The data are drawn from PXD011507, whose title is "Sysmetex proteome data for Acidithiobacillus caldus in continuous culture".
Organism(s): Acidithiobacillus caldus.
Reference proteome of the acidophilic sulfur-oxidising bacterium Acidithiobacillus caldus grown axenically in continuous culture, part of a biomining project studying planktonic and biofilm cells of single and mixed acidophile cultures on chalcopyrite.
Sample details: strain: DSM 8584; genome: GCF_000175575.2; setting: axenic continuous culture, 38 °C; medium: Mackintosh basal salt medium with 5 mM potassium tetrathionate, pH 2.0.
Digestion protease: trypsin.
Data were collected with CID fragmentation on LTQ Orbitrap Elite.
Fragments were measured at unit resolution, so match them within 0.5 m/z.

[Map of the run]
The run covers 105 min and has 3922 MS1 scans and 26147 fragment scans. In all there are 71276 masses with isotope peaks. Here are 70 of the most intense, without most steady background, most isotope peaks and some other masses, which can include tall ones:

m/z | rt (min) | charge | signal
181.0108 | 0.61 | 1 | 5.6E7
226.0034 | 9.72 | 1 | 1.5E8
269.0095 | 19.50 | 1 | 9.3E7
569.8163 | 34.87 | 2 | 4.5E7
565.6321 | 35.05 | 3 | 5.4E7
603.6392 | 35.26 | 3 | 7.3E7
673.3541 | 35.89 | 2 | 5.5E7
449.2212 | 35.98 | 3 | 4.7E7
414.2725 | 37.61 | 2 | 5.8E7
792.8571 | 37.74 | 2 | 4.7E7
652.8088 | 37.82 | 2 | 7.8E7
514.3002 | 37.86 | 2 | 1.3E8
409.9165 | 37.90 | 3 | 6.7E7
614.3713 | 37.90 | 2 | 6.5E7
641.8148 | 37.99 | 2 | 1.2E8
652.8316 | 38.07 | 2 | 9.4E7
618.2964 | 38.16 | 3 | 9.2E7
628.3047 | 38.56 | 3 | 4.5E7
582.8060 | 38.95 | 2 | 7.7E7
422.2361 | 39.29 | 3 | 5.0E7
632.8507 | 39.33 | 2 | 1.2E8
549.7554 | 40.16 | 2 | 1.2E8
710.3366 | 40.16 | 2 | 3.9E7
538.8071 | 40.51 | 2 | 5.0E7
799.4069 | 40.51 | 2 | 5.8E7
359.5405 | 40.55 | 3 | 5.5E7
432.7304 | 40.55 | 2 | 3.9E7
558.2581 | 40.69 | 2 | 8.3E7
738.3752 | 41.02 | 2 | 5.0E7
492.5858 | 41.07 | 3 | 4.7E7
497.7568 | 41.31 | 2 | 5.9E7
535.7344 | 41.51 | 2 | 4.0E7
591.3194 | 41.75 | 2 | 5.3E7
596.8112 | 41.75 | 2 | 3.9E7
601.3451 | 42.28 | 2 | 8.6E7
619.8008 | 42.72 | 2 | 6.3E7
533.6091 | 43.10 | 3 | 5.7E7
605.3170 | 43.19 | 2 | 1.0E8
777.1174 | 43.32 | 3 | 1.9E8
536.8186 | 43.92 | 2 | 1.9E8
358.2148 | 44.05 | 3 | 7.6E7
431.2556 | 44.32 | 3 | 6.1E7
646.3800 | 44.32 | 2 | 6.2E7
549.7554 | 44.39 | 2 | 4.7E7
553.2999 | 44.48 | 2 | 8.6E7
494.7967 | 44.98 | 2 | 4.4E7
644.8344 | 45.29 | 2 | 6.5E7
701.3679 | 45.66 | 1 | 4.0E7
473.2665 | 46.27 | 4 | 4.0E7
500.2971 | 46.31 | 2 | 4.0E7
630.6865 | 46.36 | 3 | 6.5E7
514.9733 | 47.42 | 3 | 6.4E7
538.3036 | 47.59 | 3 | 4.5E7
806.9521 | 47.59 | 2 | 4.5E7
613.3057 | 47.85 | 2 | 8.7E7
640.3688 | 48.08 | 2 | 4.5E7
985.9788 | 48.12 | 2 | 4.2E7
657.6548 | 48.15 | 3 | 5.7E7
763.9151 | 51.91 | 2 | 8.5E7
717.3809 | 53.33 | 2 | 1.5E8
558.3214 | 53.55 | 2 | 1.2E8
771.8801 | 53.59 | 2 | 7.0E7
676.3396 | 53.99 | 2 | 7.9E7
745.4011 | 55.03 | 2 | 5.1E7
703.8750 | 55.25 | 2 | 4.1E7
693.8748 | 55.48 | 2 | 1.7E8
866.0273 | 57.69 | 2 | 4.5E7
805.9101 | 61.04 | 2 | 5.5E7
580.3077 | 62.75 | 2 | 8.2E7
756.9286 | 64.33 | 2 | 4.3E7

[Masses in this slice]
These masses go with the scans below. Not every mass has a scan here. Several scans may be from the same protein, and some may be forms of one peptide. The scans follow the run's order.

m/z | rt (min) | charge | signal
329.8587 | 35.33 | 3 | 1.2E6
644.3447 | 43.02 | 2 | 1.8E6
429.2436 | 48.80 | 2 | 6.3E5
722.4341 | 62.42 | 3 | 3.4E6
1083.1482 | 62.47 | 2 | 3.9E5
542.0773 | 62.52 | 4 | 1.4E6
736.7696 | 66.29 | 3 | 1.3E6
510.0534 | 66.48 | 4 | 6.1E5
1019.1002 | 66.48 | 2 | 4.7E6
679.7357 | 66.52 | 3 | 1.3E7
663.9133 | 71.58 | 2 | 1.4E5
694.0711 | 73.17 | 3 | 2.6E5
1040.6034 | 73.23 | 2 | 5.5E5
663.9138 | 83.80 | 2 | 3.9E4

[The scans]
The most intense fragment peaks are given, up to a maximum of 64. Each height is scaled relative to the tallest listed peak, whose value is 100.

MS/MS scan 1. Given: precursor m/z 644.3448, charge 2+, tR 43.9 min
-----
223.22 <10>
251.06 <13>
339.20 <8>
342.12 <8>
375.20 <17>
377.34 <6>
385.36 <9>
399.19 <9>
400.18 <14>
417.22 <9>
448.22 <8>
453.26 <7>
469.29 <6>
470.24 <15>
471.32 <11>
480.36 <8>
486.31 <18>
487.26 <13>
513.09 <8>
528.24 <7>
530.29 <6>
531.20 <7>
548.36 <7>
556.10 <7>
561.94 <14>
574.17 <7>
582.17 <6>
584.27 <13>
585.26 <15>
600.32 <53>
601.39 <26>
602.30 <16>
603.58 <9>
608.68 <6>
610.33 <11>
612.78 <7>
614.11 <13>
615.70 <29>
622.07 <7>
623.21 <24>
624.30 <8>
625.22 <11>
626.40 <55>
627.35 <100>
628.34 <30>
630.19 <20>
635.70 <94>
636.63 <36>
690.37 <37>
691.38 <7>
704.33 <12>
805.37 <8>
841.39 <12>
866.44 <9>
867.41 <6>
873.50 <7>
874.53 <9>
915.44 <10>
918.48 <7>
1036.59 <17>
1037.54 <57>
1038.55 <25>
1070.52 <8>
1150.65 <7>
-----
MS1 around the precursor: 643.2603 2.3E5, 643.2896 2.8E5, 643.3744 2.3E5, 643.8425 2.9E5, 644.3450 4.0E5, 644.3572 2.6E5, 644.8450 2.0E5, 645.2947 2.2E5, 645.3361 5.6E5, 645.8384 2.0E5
Identified fragments: 377.34 [y3], 448.22 [y4], 530.29 [y10++], 342.12 [b3], 399.19 [b4], 470.24 [b5], 453.26 [b5-NH3], 635.70 [precursor-H2O++]
Putative IDs:
* LDIGAIEQAETK (prob. 0.45)
Source protein: Uncharacterized protein (mobE, Q840R7), if the peptide is right

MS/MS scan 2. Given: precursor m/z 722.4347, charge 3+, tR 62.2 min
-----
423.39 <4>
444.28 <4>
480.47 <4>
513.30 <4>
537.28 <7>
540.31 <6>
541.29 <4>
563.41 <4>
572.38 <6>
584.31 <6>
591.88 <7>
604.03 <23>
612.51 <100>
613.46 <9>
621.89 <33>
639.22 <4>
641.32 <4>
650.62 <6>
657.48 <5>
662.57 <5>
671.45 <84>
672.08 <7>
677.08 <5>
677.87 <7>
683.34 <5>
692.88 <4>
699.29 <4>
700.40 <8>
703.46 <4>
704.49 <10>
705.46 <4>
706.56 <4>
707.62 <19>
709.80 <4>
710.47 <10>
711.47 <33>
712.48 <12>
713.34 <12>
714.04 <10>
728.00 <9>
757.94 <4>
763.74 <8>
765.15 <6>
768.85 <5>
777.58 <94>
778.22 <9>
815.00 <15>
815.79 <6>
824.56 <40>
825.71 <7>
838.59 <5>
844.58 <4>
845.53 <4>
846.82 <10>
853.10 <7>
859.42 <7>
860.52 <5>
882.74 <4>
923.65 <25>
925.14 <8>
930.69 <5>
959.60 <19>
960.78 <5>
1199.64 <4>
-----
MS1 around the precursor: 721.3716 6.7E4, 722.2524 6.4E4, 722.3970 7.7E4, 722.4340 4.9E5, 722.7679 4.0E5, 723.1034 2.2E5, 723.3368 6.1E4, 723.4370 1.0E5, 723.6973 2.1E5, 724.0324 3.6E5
Identified fragments: 444.28 [y4], 612.51 [y6], 711.47 [y7], 824.56 [y8], 923.65 [y9], 604.03 [y12++], 815.00 [y16++], 537.28 [b5], 844.58 [b8], 959.60 [b9], 572.38 [b11++], 621.89 [b12++], 671.45 [b13++], 728.00 [b14++], 777.58 [b15++], 613.46 [y6 iso1], 712.48 [y7 iso1], 825.71 [y8 iso1], 960.78 [b9 iso1]
Putative IDs:
* KTGHLPPLDPSVVIVPAGIVR (prob. 0.99)
Source protein: Uncharacterized protein (BAE27_00360, A0A1E7YRS2)

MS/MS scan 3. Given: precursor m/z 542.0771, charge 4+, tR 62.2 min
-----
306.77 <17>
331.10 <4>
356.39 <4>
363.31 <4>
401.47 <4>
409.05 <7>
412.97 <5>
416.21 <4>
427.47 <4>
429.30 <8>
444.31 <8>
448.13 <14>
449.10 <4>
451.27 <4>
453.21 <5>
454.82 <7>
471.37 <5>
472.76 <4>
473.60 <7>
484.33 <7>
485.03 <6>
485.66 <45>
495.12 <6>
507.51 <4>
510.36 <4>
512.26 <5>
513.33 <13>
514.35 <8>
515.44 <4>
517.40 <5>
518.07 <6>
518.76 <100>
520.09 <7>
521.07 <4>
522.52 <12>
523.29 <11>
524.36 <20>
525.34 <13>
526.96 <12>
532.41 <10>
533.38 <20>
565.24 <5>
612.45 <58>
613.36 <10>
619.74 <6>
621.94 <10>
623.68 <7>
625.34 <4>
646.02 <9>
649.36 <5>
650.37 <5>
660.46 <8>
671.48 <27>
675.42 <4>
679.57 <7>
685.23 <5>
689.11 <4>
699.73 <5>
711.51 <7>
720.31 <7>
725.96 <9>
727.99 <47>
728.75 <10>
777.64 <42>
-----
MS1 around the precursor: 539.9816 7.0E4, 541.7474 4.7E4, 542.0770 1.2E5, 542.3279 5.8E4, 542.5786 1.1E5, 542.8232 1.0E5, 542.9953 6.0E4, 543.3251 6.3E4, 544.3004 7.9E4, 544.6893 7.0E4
Same neutral mass as scan 2, in a different charge state and at about the same time. Recurring here: that scan's b12++, b13++, b14++, b15++, y4, y6 and y7.
Identified fragments: 444.31 [y4], 612.45 [y6], 306.77 [y6++], 711.51 [y7], 621.94 [b12++], 671.48 [b13++], 448.13 [b13+++], 727.99 [b14++], 485.66 [b14+++], 777.64 [b15++], 518.76 [b15+++], 613.36 [y6 iso1]
Putative IDs:
* KTGHLPPLDPSVVIVPAGIVR (prob. 0.90)
Source protein: Uncharacterized protein (BAE27_00360, A0A1E7YRS2)

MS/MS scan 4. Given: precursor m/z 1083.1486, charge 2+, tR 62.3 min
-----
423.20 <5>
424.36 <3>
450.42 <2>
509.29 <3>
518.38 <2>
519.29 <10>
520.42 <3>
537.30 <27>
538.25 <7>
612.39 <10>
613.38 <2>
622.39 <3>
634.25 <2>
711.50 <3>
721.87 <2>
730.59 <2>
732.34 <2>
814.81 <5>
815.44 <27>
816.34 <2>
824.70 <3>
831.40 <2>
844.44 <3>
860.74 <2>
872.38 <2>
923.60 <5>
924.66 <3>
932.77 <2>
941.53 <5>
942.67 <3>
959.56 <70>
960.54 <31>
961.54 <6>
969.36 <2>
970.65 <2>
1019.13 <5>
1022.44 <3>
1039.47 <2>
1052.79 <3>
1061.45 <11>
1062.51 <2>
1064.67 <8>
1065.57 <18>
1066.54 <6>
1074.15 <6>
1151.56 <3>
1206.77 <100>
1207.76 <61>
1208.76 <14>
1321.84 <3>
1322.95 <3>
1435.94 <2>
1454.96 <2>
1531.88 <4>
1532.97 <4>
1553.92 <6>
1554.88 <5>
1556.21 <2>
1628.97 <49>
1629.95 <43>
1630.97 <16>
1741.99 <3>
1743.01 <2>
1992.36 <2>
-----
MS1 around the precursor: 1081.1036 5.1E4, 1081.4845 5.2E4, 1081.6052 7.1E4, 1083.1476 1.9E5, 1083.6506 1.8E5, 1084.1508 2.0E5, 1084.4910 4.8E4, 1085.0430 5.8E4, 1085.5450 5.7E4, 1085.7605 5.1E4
Same neutral mass as scan 2, in a different charge state and at about the same time. Shared peaks include scan 2's b5, b8, b9, y6, y7, y8, y9 and y16++.
Identified fragments: 612.39 [y6], 711.50 [y7], 824.70 [y8], 923.60 [y9], 1206.77 [y12], 1321.84 [y13], 1531.88 [y15], 1628.97 [y16], 815.44 [y16++], 1741.99 [y17], 1019.13 [y20++], 537.30 [b5], 634.25 [b6], 844.44 [b8], 959.56 [b9], 1454.96 [b14], 1553.92 [b15], 519.29 [b5-H2O], 941.53 [b9-H2O], 1039.47 [b10-NH3], 509.29 [a5], 1074.15 [precursor-H2O++], 538.25 [b5 iso1], 613.38 [y6 iso1], 924.66 [y9 iso1], 942.67 [b9-H2O iso1], 960.54 [b9 iso1], 1207.76 [y12 iso1], 1322.95 [y13 iso1], 1532.97 [y15 iso1], 1554.88 [b15 iso1], 1629.95 [y16 iso1], 1743.01 [y17 iso1]
Putative IDs:
* KTGHLPPLDPSVVIVPAGIVR (prob. 0.99)
Source protein: Uncharacterized protein (BAE27_00360, A0A1E7YRS2)

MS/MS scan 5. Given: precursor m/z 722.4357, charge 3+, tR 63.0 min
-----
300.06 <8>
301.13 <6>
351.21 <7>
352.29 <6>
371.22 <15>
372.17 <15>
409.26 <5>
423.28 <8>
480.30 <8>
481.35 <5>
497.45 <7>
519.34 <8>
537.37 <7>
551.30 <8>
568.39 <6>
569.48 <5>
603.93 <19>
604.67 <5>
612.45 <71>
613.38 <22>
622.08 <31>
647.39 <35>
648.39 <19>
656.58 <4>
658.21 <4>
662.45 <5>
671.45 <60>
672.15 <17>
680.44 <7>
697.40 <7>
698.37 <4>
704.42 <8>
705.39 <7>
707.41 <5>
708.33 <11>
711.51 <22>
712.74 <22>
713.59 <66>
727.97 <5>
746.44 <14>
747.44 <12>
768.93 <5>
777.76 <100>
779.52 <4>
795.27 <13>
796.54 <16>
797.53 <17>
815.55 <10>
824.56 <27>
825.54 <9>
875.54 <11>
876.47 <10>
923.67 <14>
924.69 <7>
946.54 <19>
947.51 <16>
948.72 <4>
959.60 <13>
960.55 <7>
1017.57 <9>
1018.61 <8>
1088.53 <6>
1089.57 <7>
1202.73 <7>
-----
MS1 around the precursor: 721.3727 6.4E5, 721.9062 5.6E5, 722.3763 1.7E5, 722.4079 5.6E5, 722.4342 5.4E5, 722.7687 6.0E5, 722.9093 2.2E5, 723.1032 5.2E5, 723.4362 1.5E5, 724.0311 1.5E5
Same neutral mass as scan 4, at another charge. The peaks in common include scan 4's b5, b9, y6, y7, y8 and y9.
Identified fragments: 612.45 [y6], 711.51 [y7], 824.56 [y8], 923.67 [y9], 603.93 [y12++], 537.37 [b5], 959.60 [b9], 622.08 [b12++], 671.45 [b13++], 727.97 [b14++], 777.76 [b15++], 946.54 [b19++], 497.45 [y5-H2O], 519.34 [b5-H2O], 662.45 [b13-H2O++], 613.38 [y6 iso1], 825.54 [y8 iso1], 924.69 [y9 iso1], 960.55 [b9 iso1]
Putative IDs:
* KTGHLPPLDPSVVIVPAGIVR (prob. 0.90)
Source protein: Uncharacterized protein (BAE27_00360, A0A1E7YRS2)

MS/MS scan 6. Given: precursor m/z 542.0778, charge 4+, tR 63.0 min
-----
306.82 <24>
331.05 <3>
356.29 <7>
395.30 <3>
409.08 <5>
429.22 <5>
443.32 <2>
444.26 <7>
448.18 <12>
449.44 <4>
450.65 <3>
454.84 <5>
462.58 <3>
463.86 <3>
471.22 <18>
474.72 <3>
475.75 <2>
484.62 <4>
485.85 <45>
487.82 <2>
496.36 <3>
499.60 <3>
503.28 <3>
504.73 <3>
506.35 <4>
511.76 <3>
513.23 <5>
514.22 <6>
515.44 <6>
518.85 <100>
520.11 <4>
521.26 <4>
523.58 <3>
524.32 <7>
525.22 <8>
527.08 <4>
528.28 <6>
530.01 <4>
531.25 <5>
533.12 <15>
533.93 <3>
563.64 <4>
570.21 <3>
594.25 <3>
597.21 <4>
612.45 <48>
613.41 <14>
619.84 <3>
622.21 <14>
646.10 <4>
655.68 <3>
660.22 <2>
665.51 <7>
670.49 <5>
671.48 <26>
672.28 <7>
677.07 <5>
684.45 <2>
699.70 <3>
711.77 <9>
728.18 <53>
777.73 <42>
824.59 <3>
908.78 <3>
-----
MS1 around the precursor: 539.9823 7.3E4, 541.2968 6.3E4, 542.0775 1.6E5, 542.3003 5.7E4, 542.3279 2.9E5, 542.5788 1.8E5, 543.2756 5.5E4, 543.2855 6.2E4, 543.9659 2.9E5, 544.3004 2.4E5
Same neutral mass as scan 2, in a different charge state. Recurring here: scan 2's b12++, b13++, b14++, b15++, y6, y7 and y8.
Identified fragments: 612.45 [y6], 306.82 [y6++], 711.77 [y7], 824.59 [y8], 622.21 [b12++], 671.48 [b13++], 448.18 [b13+++], 728.18 [b14++], 485.85 [b14+++], 777.73 [b15++], 518.85 [b15+++], 613.41 [y6 iso1]
Putative IDs:
* KTGHLPPLDPSVVIVPAGIVR (prob. 0.90)
Source protein: Uncharacterized protein (BAE27_00360, A0A1E7YRS2)

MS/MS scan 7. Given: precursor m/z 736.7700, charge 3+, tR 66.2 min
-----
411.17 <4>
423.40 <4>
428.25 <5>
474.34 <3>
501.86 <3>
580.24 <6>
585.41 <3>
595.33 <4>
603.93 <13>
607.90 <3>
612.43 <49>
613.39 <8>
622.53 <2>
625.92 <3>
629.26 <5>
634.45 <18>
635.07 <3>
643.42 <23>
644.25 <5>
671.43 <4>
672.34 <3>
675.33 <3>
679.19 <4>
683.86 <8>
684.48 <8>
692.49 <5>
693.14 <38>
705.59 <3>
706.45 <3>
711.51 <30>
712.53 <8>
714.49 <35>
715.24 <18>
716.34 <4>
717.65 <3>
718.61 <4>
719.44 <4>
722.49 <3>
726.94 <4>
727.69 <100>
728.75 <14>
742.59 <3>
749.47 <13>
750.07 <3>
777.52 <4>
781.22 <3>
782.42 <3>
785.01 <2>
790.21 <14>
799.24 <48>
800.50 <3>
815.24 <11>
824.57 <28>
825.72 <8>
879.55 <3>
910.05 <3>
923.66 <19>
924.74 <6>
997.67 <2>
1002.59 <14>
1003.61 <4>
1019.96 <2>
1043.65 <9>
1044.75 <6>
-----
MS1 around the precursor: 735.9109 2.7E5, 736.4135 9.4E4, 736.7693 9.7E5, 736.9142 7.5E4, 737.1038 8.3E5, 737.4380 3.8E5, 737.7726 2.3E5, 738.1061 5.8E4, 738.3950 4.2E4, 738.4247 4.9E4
Identified fragments: 612.43 [y6], 711.51 [y7], 824.57 [y8], 923.66 [y9], 603.93 [y12++], 815.24 [y16++], 1002.59 [b9], 643.42 [b12++], 693.14 [b13++], 749.47 [b14++], 799.24 [b15++], 634.45 [b12-H2O++], 790.21 [b15-H2O++], 613.39 [y6 iso1], 712.53 [y7 iso1], 825.72 [y8 iso1], 924.74 [y9 iso1], 1003.61 [b9 iso1]
Putative IDs:
* (+43.01)-KTGHLPPLDPSVVIVPAGIVR (prob. 0.25)
Source protein: Uncharacterized protein (BAE27_00360, A0A1E7YRS2), if the peptide is right

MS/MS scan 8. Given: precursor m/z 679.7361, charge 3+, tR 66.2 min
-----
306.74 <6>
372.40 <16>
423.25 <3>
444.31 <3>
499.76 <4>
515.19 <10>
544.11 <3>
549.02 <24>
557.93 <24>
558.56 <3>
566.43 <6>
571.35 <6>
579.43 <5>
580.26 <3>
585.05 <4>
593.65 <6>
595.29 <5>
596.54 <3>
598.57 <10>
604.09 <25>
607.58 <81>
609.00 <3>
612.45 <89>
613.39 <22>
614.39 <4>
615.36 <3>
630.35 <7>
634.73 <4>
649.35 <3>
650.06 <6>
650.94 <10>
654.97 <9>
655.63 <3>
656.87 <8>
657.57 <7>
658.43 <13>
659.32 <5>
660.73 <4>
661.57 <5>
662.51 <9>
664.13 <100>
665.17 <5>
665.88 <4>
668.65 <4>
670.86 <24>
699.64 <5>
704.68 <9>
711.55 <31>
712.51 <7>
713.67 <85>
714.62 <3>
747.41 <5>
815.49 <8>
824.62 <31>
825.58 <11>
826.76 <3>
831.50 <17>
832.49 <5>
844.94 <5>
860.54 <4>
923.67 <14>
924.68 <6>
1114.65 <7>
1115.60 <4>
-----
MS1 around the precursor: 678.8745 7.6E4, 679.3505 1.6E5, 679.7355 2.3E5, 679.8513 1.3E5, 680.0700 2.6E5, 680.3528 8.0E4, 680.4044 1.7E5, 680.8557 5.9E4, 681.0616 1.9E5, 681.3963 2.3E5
Compared with scan 3, the neutral mass is about 128.09 Da lighter. The peaks in common include that scan's y4, y6, y6++ and y7. Shifted by that mass, divided by the ion's charge: that scan's b12++ to 557.93 (b11++ here), b13++ to 607.58 (b12++ here), b14++ to 664.13 (b13++ here), b15++ to 713.67 (b14++ here).
Identified fragments: 444.31 [y4], 612.45 [y6], 306.74 [y6++], 711.55 [y7], 824.62 [y8], 923.67 [y9], 604.09 [y12++], 661.57 [y13++], 831.50 [b8], 1114.65 [b11], 557.93 [b11++], 607.58 [b12++], 664.13 [b13++], 713.67 [b14++], 549.02 [b11-H2O++], 598.57 [b12-H2O++], 654.97 [b13-H2O++], 704.68 [b14-H2O++], 613.39 [y6 iso1], 712.51 [y7 iso1], 825.58 [y8 iso1], 832.49 [b8 iso1], 924.68 [y9 iso1], 1115.60 [b11 iso1]
Putative IDs:
* TGHLPPLDPSVVIVPAGIVR (prob. 0.90)
Source protein: Uncharacterized protein (BAE27_00360, A0A1E7YRS2)

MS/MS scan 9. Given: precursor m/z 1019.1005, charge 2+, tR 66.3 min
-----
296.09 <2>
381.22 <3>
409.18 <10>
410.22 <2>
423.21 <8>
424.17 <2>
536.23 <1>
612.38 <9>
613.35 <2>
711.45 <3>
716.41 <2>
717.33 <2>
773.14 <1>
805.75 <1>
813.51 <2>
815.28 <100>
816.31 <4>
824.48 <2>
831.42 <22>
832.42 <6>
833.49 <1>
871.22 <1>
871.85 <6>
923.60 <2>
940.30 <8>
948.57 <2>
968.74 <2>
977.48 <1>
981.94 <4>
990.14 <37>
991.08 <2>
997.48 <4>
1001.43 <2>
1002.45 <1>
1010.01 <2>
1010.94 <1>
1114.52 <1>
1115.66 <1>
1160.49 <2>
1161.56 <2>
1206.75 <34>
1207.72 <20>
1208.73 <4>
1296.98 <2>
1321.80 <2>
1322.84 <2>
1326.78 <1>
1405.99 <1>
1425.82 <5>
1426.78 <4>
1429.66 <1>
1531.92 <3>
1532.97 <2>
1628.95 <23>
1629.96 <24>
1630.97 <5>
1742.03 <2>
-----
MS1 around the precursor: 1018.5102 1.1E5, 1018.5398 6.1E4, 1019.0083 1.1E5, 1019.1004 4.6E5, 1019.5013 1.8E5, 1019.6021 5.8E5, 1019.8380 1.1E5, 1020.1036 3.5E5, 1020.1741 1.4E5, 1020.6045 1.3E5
Same neutral mass as scan 8, at another charge and at about the same time. The peaks in common include scan 8's b8, y6, y7, y8 and y9.
Identified fragments: 612.38 [y6], 711.45 [y7], 824.48 [y8], 923.60 [y9], 1206.75 [y12], 1321.80 [y13], 1531.92 [y15], 1628.95 [y16], 815.28 [y16++], 940.30 [y18++], 968.74 [y19++], 296.09 [b3], 409.18 [b4], 716.41 [b7], 831.42 [b8], 1326.78 [b13], 1425.82 [b14], 997.48 [b10-H2O], 381.22 [a4], 1010.01 [precursor-H2O++], 410.22 [b4 iso1], 613.35 [y6 iso1], 832.42 [b8 iso1], 1207.72 [y12 iso1], 1322.84 [y13 iso1], 1426.78 [b14 iso1], 1532.97 [y15 iso1], 1629.96 [y16 iso1]
Putative IDs:
* TGHLPPLDPSVVIVPAGIVR (prob. 0.99)
Source protein: Uncharacterized protein (BAE27_00360, A0A1E7YRS2)

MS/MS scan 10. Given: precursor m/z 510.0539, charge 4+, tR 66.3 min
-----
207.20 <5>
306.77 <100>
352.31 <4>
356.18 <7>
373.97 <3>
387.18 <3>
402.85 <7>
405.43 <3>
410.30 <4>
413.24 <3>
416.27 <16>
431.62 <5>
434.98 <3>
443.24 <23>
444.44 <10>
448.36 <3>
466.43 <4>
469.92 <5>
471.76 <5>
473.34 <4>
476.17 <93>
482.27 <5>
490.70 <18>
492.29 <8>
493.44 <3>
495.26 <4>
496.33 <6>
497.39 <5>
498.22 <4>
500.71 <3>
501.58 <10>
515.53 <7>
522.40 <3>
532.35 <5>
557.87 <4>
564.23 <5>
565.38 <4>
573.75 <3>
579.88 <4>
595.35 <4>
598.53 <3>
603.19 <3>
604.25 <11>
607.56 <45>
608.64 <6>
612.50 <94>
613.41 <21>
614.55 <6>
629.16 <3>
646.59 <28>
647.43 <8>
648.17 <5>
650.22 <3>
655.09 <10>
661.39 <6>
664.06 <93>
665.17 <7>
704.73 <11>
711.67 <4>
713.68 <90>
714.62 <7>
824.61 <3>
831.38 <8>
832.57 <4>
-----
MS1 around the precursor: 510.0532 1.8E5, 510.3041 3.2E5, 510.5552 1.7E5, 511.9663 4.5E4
Same neutral mass as scan 8, at another charge and at about the same time. Shared peaks include scan 8's b12++, b13++, b14++, y6, y6++, y7, y8 and y12++.
Identified fragments: 515.53 [y5], 612.50 [y6], 306.77 [y6++], 711.67 [y7], 824.61 [y8], 604.25 [y12++], 416.27 [b8++], 607.56 [b12++], 664.06 [b13++], 713.68 [b14++], 655.09 [b13-H2O++], 704.73 [b14-H2O++], 613.41 [y6 iso1]
Putative IDs:
* TGHLPPLDPSVVIVPAGIVR (prob. 0.99)
Source protein: Uncharacterized protein (BAE27_00360, A0A1E7YRS2)

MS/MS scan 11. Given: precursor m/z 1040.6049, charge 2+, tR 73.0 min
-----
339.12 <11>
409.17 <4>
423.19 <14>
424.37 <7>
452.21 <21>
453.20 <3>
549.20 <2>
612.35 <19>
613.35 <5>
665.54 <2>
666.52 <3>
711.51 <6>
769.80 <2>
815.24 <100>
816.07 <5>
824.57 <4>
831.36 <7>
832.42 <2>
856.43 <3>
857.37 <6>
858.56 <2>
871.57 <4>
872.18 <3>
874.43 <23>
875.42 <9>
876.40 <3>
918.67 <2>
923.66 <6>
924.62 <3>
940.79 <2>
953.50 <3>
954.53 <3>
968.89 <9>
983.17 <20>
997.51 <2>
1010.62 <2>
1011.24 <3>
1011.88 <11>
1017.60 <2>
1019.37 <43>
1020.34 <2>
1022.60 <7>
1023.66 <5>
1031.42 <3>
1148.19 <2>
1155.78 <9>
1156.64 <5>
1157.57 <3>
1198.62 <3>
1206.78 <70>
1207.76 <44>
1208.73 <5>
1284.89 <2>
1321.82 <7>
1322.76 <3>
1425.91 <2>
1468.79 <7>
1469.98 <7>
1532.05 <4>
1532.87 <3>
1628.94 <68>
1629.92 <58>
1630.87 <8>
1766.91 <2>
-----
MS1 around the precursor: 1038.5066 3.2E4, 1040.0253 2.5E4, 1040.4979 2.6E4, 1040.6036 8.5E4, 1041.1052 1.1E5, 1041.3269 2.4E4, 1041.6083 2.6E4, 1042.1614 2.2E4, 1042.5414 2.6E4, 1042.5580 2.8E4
Relative to scan 10, the neutral mass is about 43.01 Da heavier. The peaks in common include that scan's y6, y7 and y8.
Identified fragments: 612.35 [y6], 711.51 [y7], 824.57 [y8], 923.66 [y9], 1022.60 [y10], 1206.78 [y12], 1321.82 [y13], 1532.05 [y15], 1628.94 [y16], 815.24 [y16++], 871.57 [y17++], 968.89 [y19++], 339.12 [b3], 452.21 [b4], 549.20 [b5], 874.43 [b8], 1157.57 [b11], 1468.79 [b14], 856.43 [b8-H2O], 857.37 [b8-NH3], 953.50 [b9-H2O], 453.20 [b4 iso1], 613.35 [y6 iso1], 858.56 [b8-NH3 iso1], 875.42 [b8 iso1], 924.62 [y9 iso1], 1023.66 [y10 iso1], 1207.76 [y12 iso1], 1322.76 [y13 iso1], 1469.98 [b14 iso1], 1532.87 [y15 iso1], 1629.92 [y16 iso1]
Putative IDs:
* (+43.01)-TGHLPPLDPSVVIVPAGIVR (prob. 0.85)
Source protein: Uncharacterized protein (BAE27_00360, A0A1E7YRS2)

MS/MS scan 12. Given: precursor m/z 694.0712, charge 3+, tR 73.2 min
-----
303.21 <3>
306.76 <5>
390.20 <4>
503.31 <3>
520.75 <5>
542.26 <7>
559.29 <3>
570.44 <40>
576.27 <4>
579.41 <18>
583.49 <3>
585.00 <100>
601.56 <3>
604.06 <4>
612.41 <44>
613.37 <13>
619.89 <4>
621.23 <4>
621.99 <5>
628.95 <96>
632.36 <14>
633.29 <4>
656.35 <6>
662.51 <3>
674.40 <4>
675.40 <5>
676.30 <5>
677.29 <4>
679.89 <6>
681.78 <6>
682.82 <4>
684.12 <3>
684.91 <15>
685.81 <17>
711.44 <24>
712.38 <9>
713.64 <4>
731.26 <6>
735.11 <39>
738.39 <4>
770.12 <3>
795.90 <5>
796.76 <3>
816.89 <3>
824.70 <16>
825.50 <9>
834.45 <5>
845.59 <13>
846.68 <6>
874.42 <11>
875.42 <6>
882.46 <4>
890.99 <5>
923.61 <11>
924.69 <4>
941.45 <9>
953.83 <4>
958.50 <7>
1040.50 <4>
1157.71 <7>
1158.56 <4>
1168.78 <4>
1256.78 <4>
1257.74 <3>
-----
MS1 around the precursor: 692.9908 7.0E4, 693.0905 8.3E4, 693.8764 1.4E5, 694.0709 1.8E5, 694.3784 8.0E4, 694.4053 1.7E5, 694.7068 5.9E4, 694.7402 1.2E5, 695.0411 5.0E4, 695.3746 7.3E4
Identified fragments: 612.41 [y6], 306.76 [y6++], 711.44 [y7], 824.70 [y8], 923.61 [y9], 604.06 [y12++], 874.42 [b8], 1157.71 [b11], 579.41 [b11++], 1256.78 [b12], 628.95 [b12++], 685.81 [b13++], 735.11 [b14++], 1040.50 [b10-H2O], 570.44 [b11-H2O++], 613.37 [y6 iso1], 712.38 [y7 iso1], 875.42 [b8 iso1], 924.69 [y9 iso1], 1158.56 [b11 iso1], 1257.74 [b12 iso1]
Putative IDs:
* (+43.01)-TGHLPPLDPSVVIVPAGIVR (prob. 0.25)
Source protein: Uncharacterized protein (BAE27_00360, A0A1E7YRS2), if the peptide is right

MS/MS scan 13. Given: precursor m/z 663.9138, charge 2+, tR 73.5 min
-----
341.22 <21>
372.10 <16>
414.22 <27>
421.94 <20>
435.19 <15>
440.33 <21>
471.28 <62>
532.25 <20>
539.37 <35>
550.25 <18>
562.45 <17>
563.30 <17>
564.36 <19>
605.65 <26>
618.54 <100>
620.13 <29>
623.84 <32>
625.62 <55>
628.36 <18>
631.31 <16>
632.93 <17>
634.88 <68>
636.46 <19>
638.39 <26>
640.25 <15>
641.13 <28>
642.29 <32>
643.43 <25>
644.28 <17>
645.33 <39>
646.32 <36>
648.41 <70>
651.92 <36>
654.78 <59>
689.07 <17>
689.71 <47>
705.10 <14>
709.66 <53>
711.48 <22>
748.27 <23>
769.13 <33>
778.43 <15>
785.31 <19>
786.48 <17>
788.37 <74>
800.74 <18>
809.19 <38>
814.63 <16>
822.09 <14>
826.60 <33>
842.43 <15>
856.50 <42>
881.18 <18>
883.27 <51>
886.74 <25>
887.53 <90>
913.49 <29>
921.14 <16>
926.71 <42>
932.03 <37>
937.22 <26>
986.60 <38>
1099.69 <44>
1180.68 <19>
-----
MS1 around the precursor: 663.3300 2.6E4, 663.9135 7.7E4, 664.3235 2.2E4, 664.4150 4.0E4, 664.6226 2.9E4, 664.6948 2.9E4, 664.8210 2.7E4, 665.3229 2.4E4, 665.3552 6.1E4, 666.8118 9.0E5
Identified fragments: 414.22 [y4], 471.28 [y5], 618.54 [y6], 788.37 [y8], 887.53 [y9], 986.60 [y10], 1099.69 [y11], 341.22 [b3], 440.33 [b4], 539.37 [b5], 638.39 [b6], 856.50 [b8], 913.49 [b9], 1180.68 [b12], 654.78 [precursor-H2O++]
Putative IDs:
* VQIVVVAFGPGIK (prob. 0.99)
Source protein: Uncharacterized protein (BAE27_00360, A0A1E7YRS2)

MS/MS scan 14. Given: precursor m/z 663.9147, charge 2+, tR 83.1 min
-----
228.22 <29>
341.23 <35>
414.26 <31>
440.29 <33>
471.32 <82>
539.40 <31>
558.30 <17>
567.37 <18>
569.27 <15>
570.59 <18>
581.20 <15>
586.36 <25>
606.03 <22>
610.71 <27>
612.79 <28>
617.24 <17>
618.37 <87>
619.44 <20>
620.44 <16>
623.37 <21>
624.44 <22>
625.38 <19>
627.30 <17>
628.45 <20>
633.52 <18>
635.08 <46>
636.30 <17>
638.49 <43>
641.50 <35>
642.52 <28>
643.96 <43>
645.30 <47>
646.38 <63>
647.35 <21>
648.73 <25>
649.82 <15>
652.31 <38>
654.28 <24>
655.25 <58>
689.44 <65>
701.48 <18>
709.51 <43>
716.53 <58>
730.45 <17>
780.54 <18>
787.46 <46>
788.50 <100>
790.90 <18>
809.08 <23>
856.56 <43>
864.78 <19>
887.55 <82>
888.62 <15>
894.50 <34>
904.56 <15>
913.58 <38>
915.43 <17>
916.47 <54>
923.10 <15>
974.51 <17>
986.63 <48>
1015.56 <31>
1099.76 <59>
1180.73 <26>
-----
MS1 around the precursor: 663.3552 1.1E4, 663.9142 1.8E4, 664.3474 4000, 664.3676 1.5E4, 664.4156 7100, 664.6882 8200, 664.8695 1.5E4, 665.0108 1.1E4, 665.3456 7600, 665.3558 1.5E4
The same precursor as scan 13, but 10 min later. Shared peaks include scan 13's b12, y4, y5, y6, y8, y9, y10 and y11.
Identified fragments: 414.26 [y4], 471.32 [y5], 618.37 [y6], 689.44 [y7], 788.50 [y8], 887.55 [y9], 986.63 [y10], 1099.76 [y11], 228.22 [b2], 341.23 [b3], 440.29 [b4], 539.40 [b5], 638.49 [b6], 709.51 [b7], 856.56 [b8], 913.58 [b9], 1180.73 [b12], 655.25 [precursor-H2O++], 619.44 [y6 iso1], 888.62 [y9 iso1]
Putative IDs:
* VQIVVVAFGPGIK (prob. 0.99)
Source protein: Uncharacterized protein (BAE27_00360, A0A1E7YRS2)

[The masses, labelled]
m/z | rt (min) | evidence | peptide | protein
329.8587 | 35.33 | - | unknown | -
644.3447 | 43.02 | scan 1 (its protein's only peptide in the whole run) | LDIGAIEQAETK (only a guess) | mobE, if the peptide is right (rests on one peptide)
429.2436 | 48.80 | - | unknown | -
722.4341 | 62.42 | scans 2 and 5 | KTGHLPPLDPSVVIVPAGIVR | Uncharacterized protein (A0A1E7YRS2)
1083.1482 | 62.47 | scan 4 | KTGHLPPLDPSVVIVPAGIVR | Uncharacterized protein (A0A1E7YRS2)
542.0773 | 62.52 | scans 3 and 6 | KTGHLPPLDPSVVIVPAGIVR | Uncharacterized protein (A0A1E7YRS2)
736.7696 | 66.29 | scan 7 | (+43.01)-KTGHLPPLDPSVVIVPAGIVR (only a guess) | Uncharacterized protein (A0A1E7YRS2), if the peptide is right
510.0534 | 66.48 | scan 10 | TGHLPPLDPSVVIVPAGIVR | Uncharacterized protein (A0A1E7YRS2)
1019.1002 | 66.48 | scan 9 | TGHLPPLDPSVVIVPAGIVR | Uncharacterized protein (A0A1E7YRS2)
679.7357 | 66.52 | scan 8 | TGHLPPLDPSVVIVPAGIVR | Uncharacterized protein (A0A1E7YRS2)
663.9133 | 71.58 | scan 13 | VQIVVVAFGPGIK | Uncharacterized protein (A0A1E7YRS2)
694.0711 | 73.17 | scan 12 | (+43.01)-TGHLPPLDPSVVIVPAGIVR (only a guess) | Uncharacterized protein (A0A1E7YRS2), if the peptide is right
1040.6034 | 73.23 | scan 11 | (+43.01)-TGHLPPLDPSVVIVPAGIVR | Uncharacterized protein (A0A1E7YRS2)
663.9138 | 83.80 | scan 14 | VQIVVVAFGPGIK | Uncharacterized protein (A0A1E7YRS2)

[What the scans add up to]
- Scans 2, 3, 4, 5, 6, 8, 9, 10, 11, 13 and 14: 3 peptides of Uncharacterized protein (BAE27_00360, A0A1E7YRS2). These scans cover residues 84-96 and 132-152 of its 164 residues. Scans 7 and 12 may belong here too.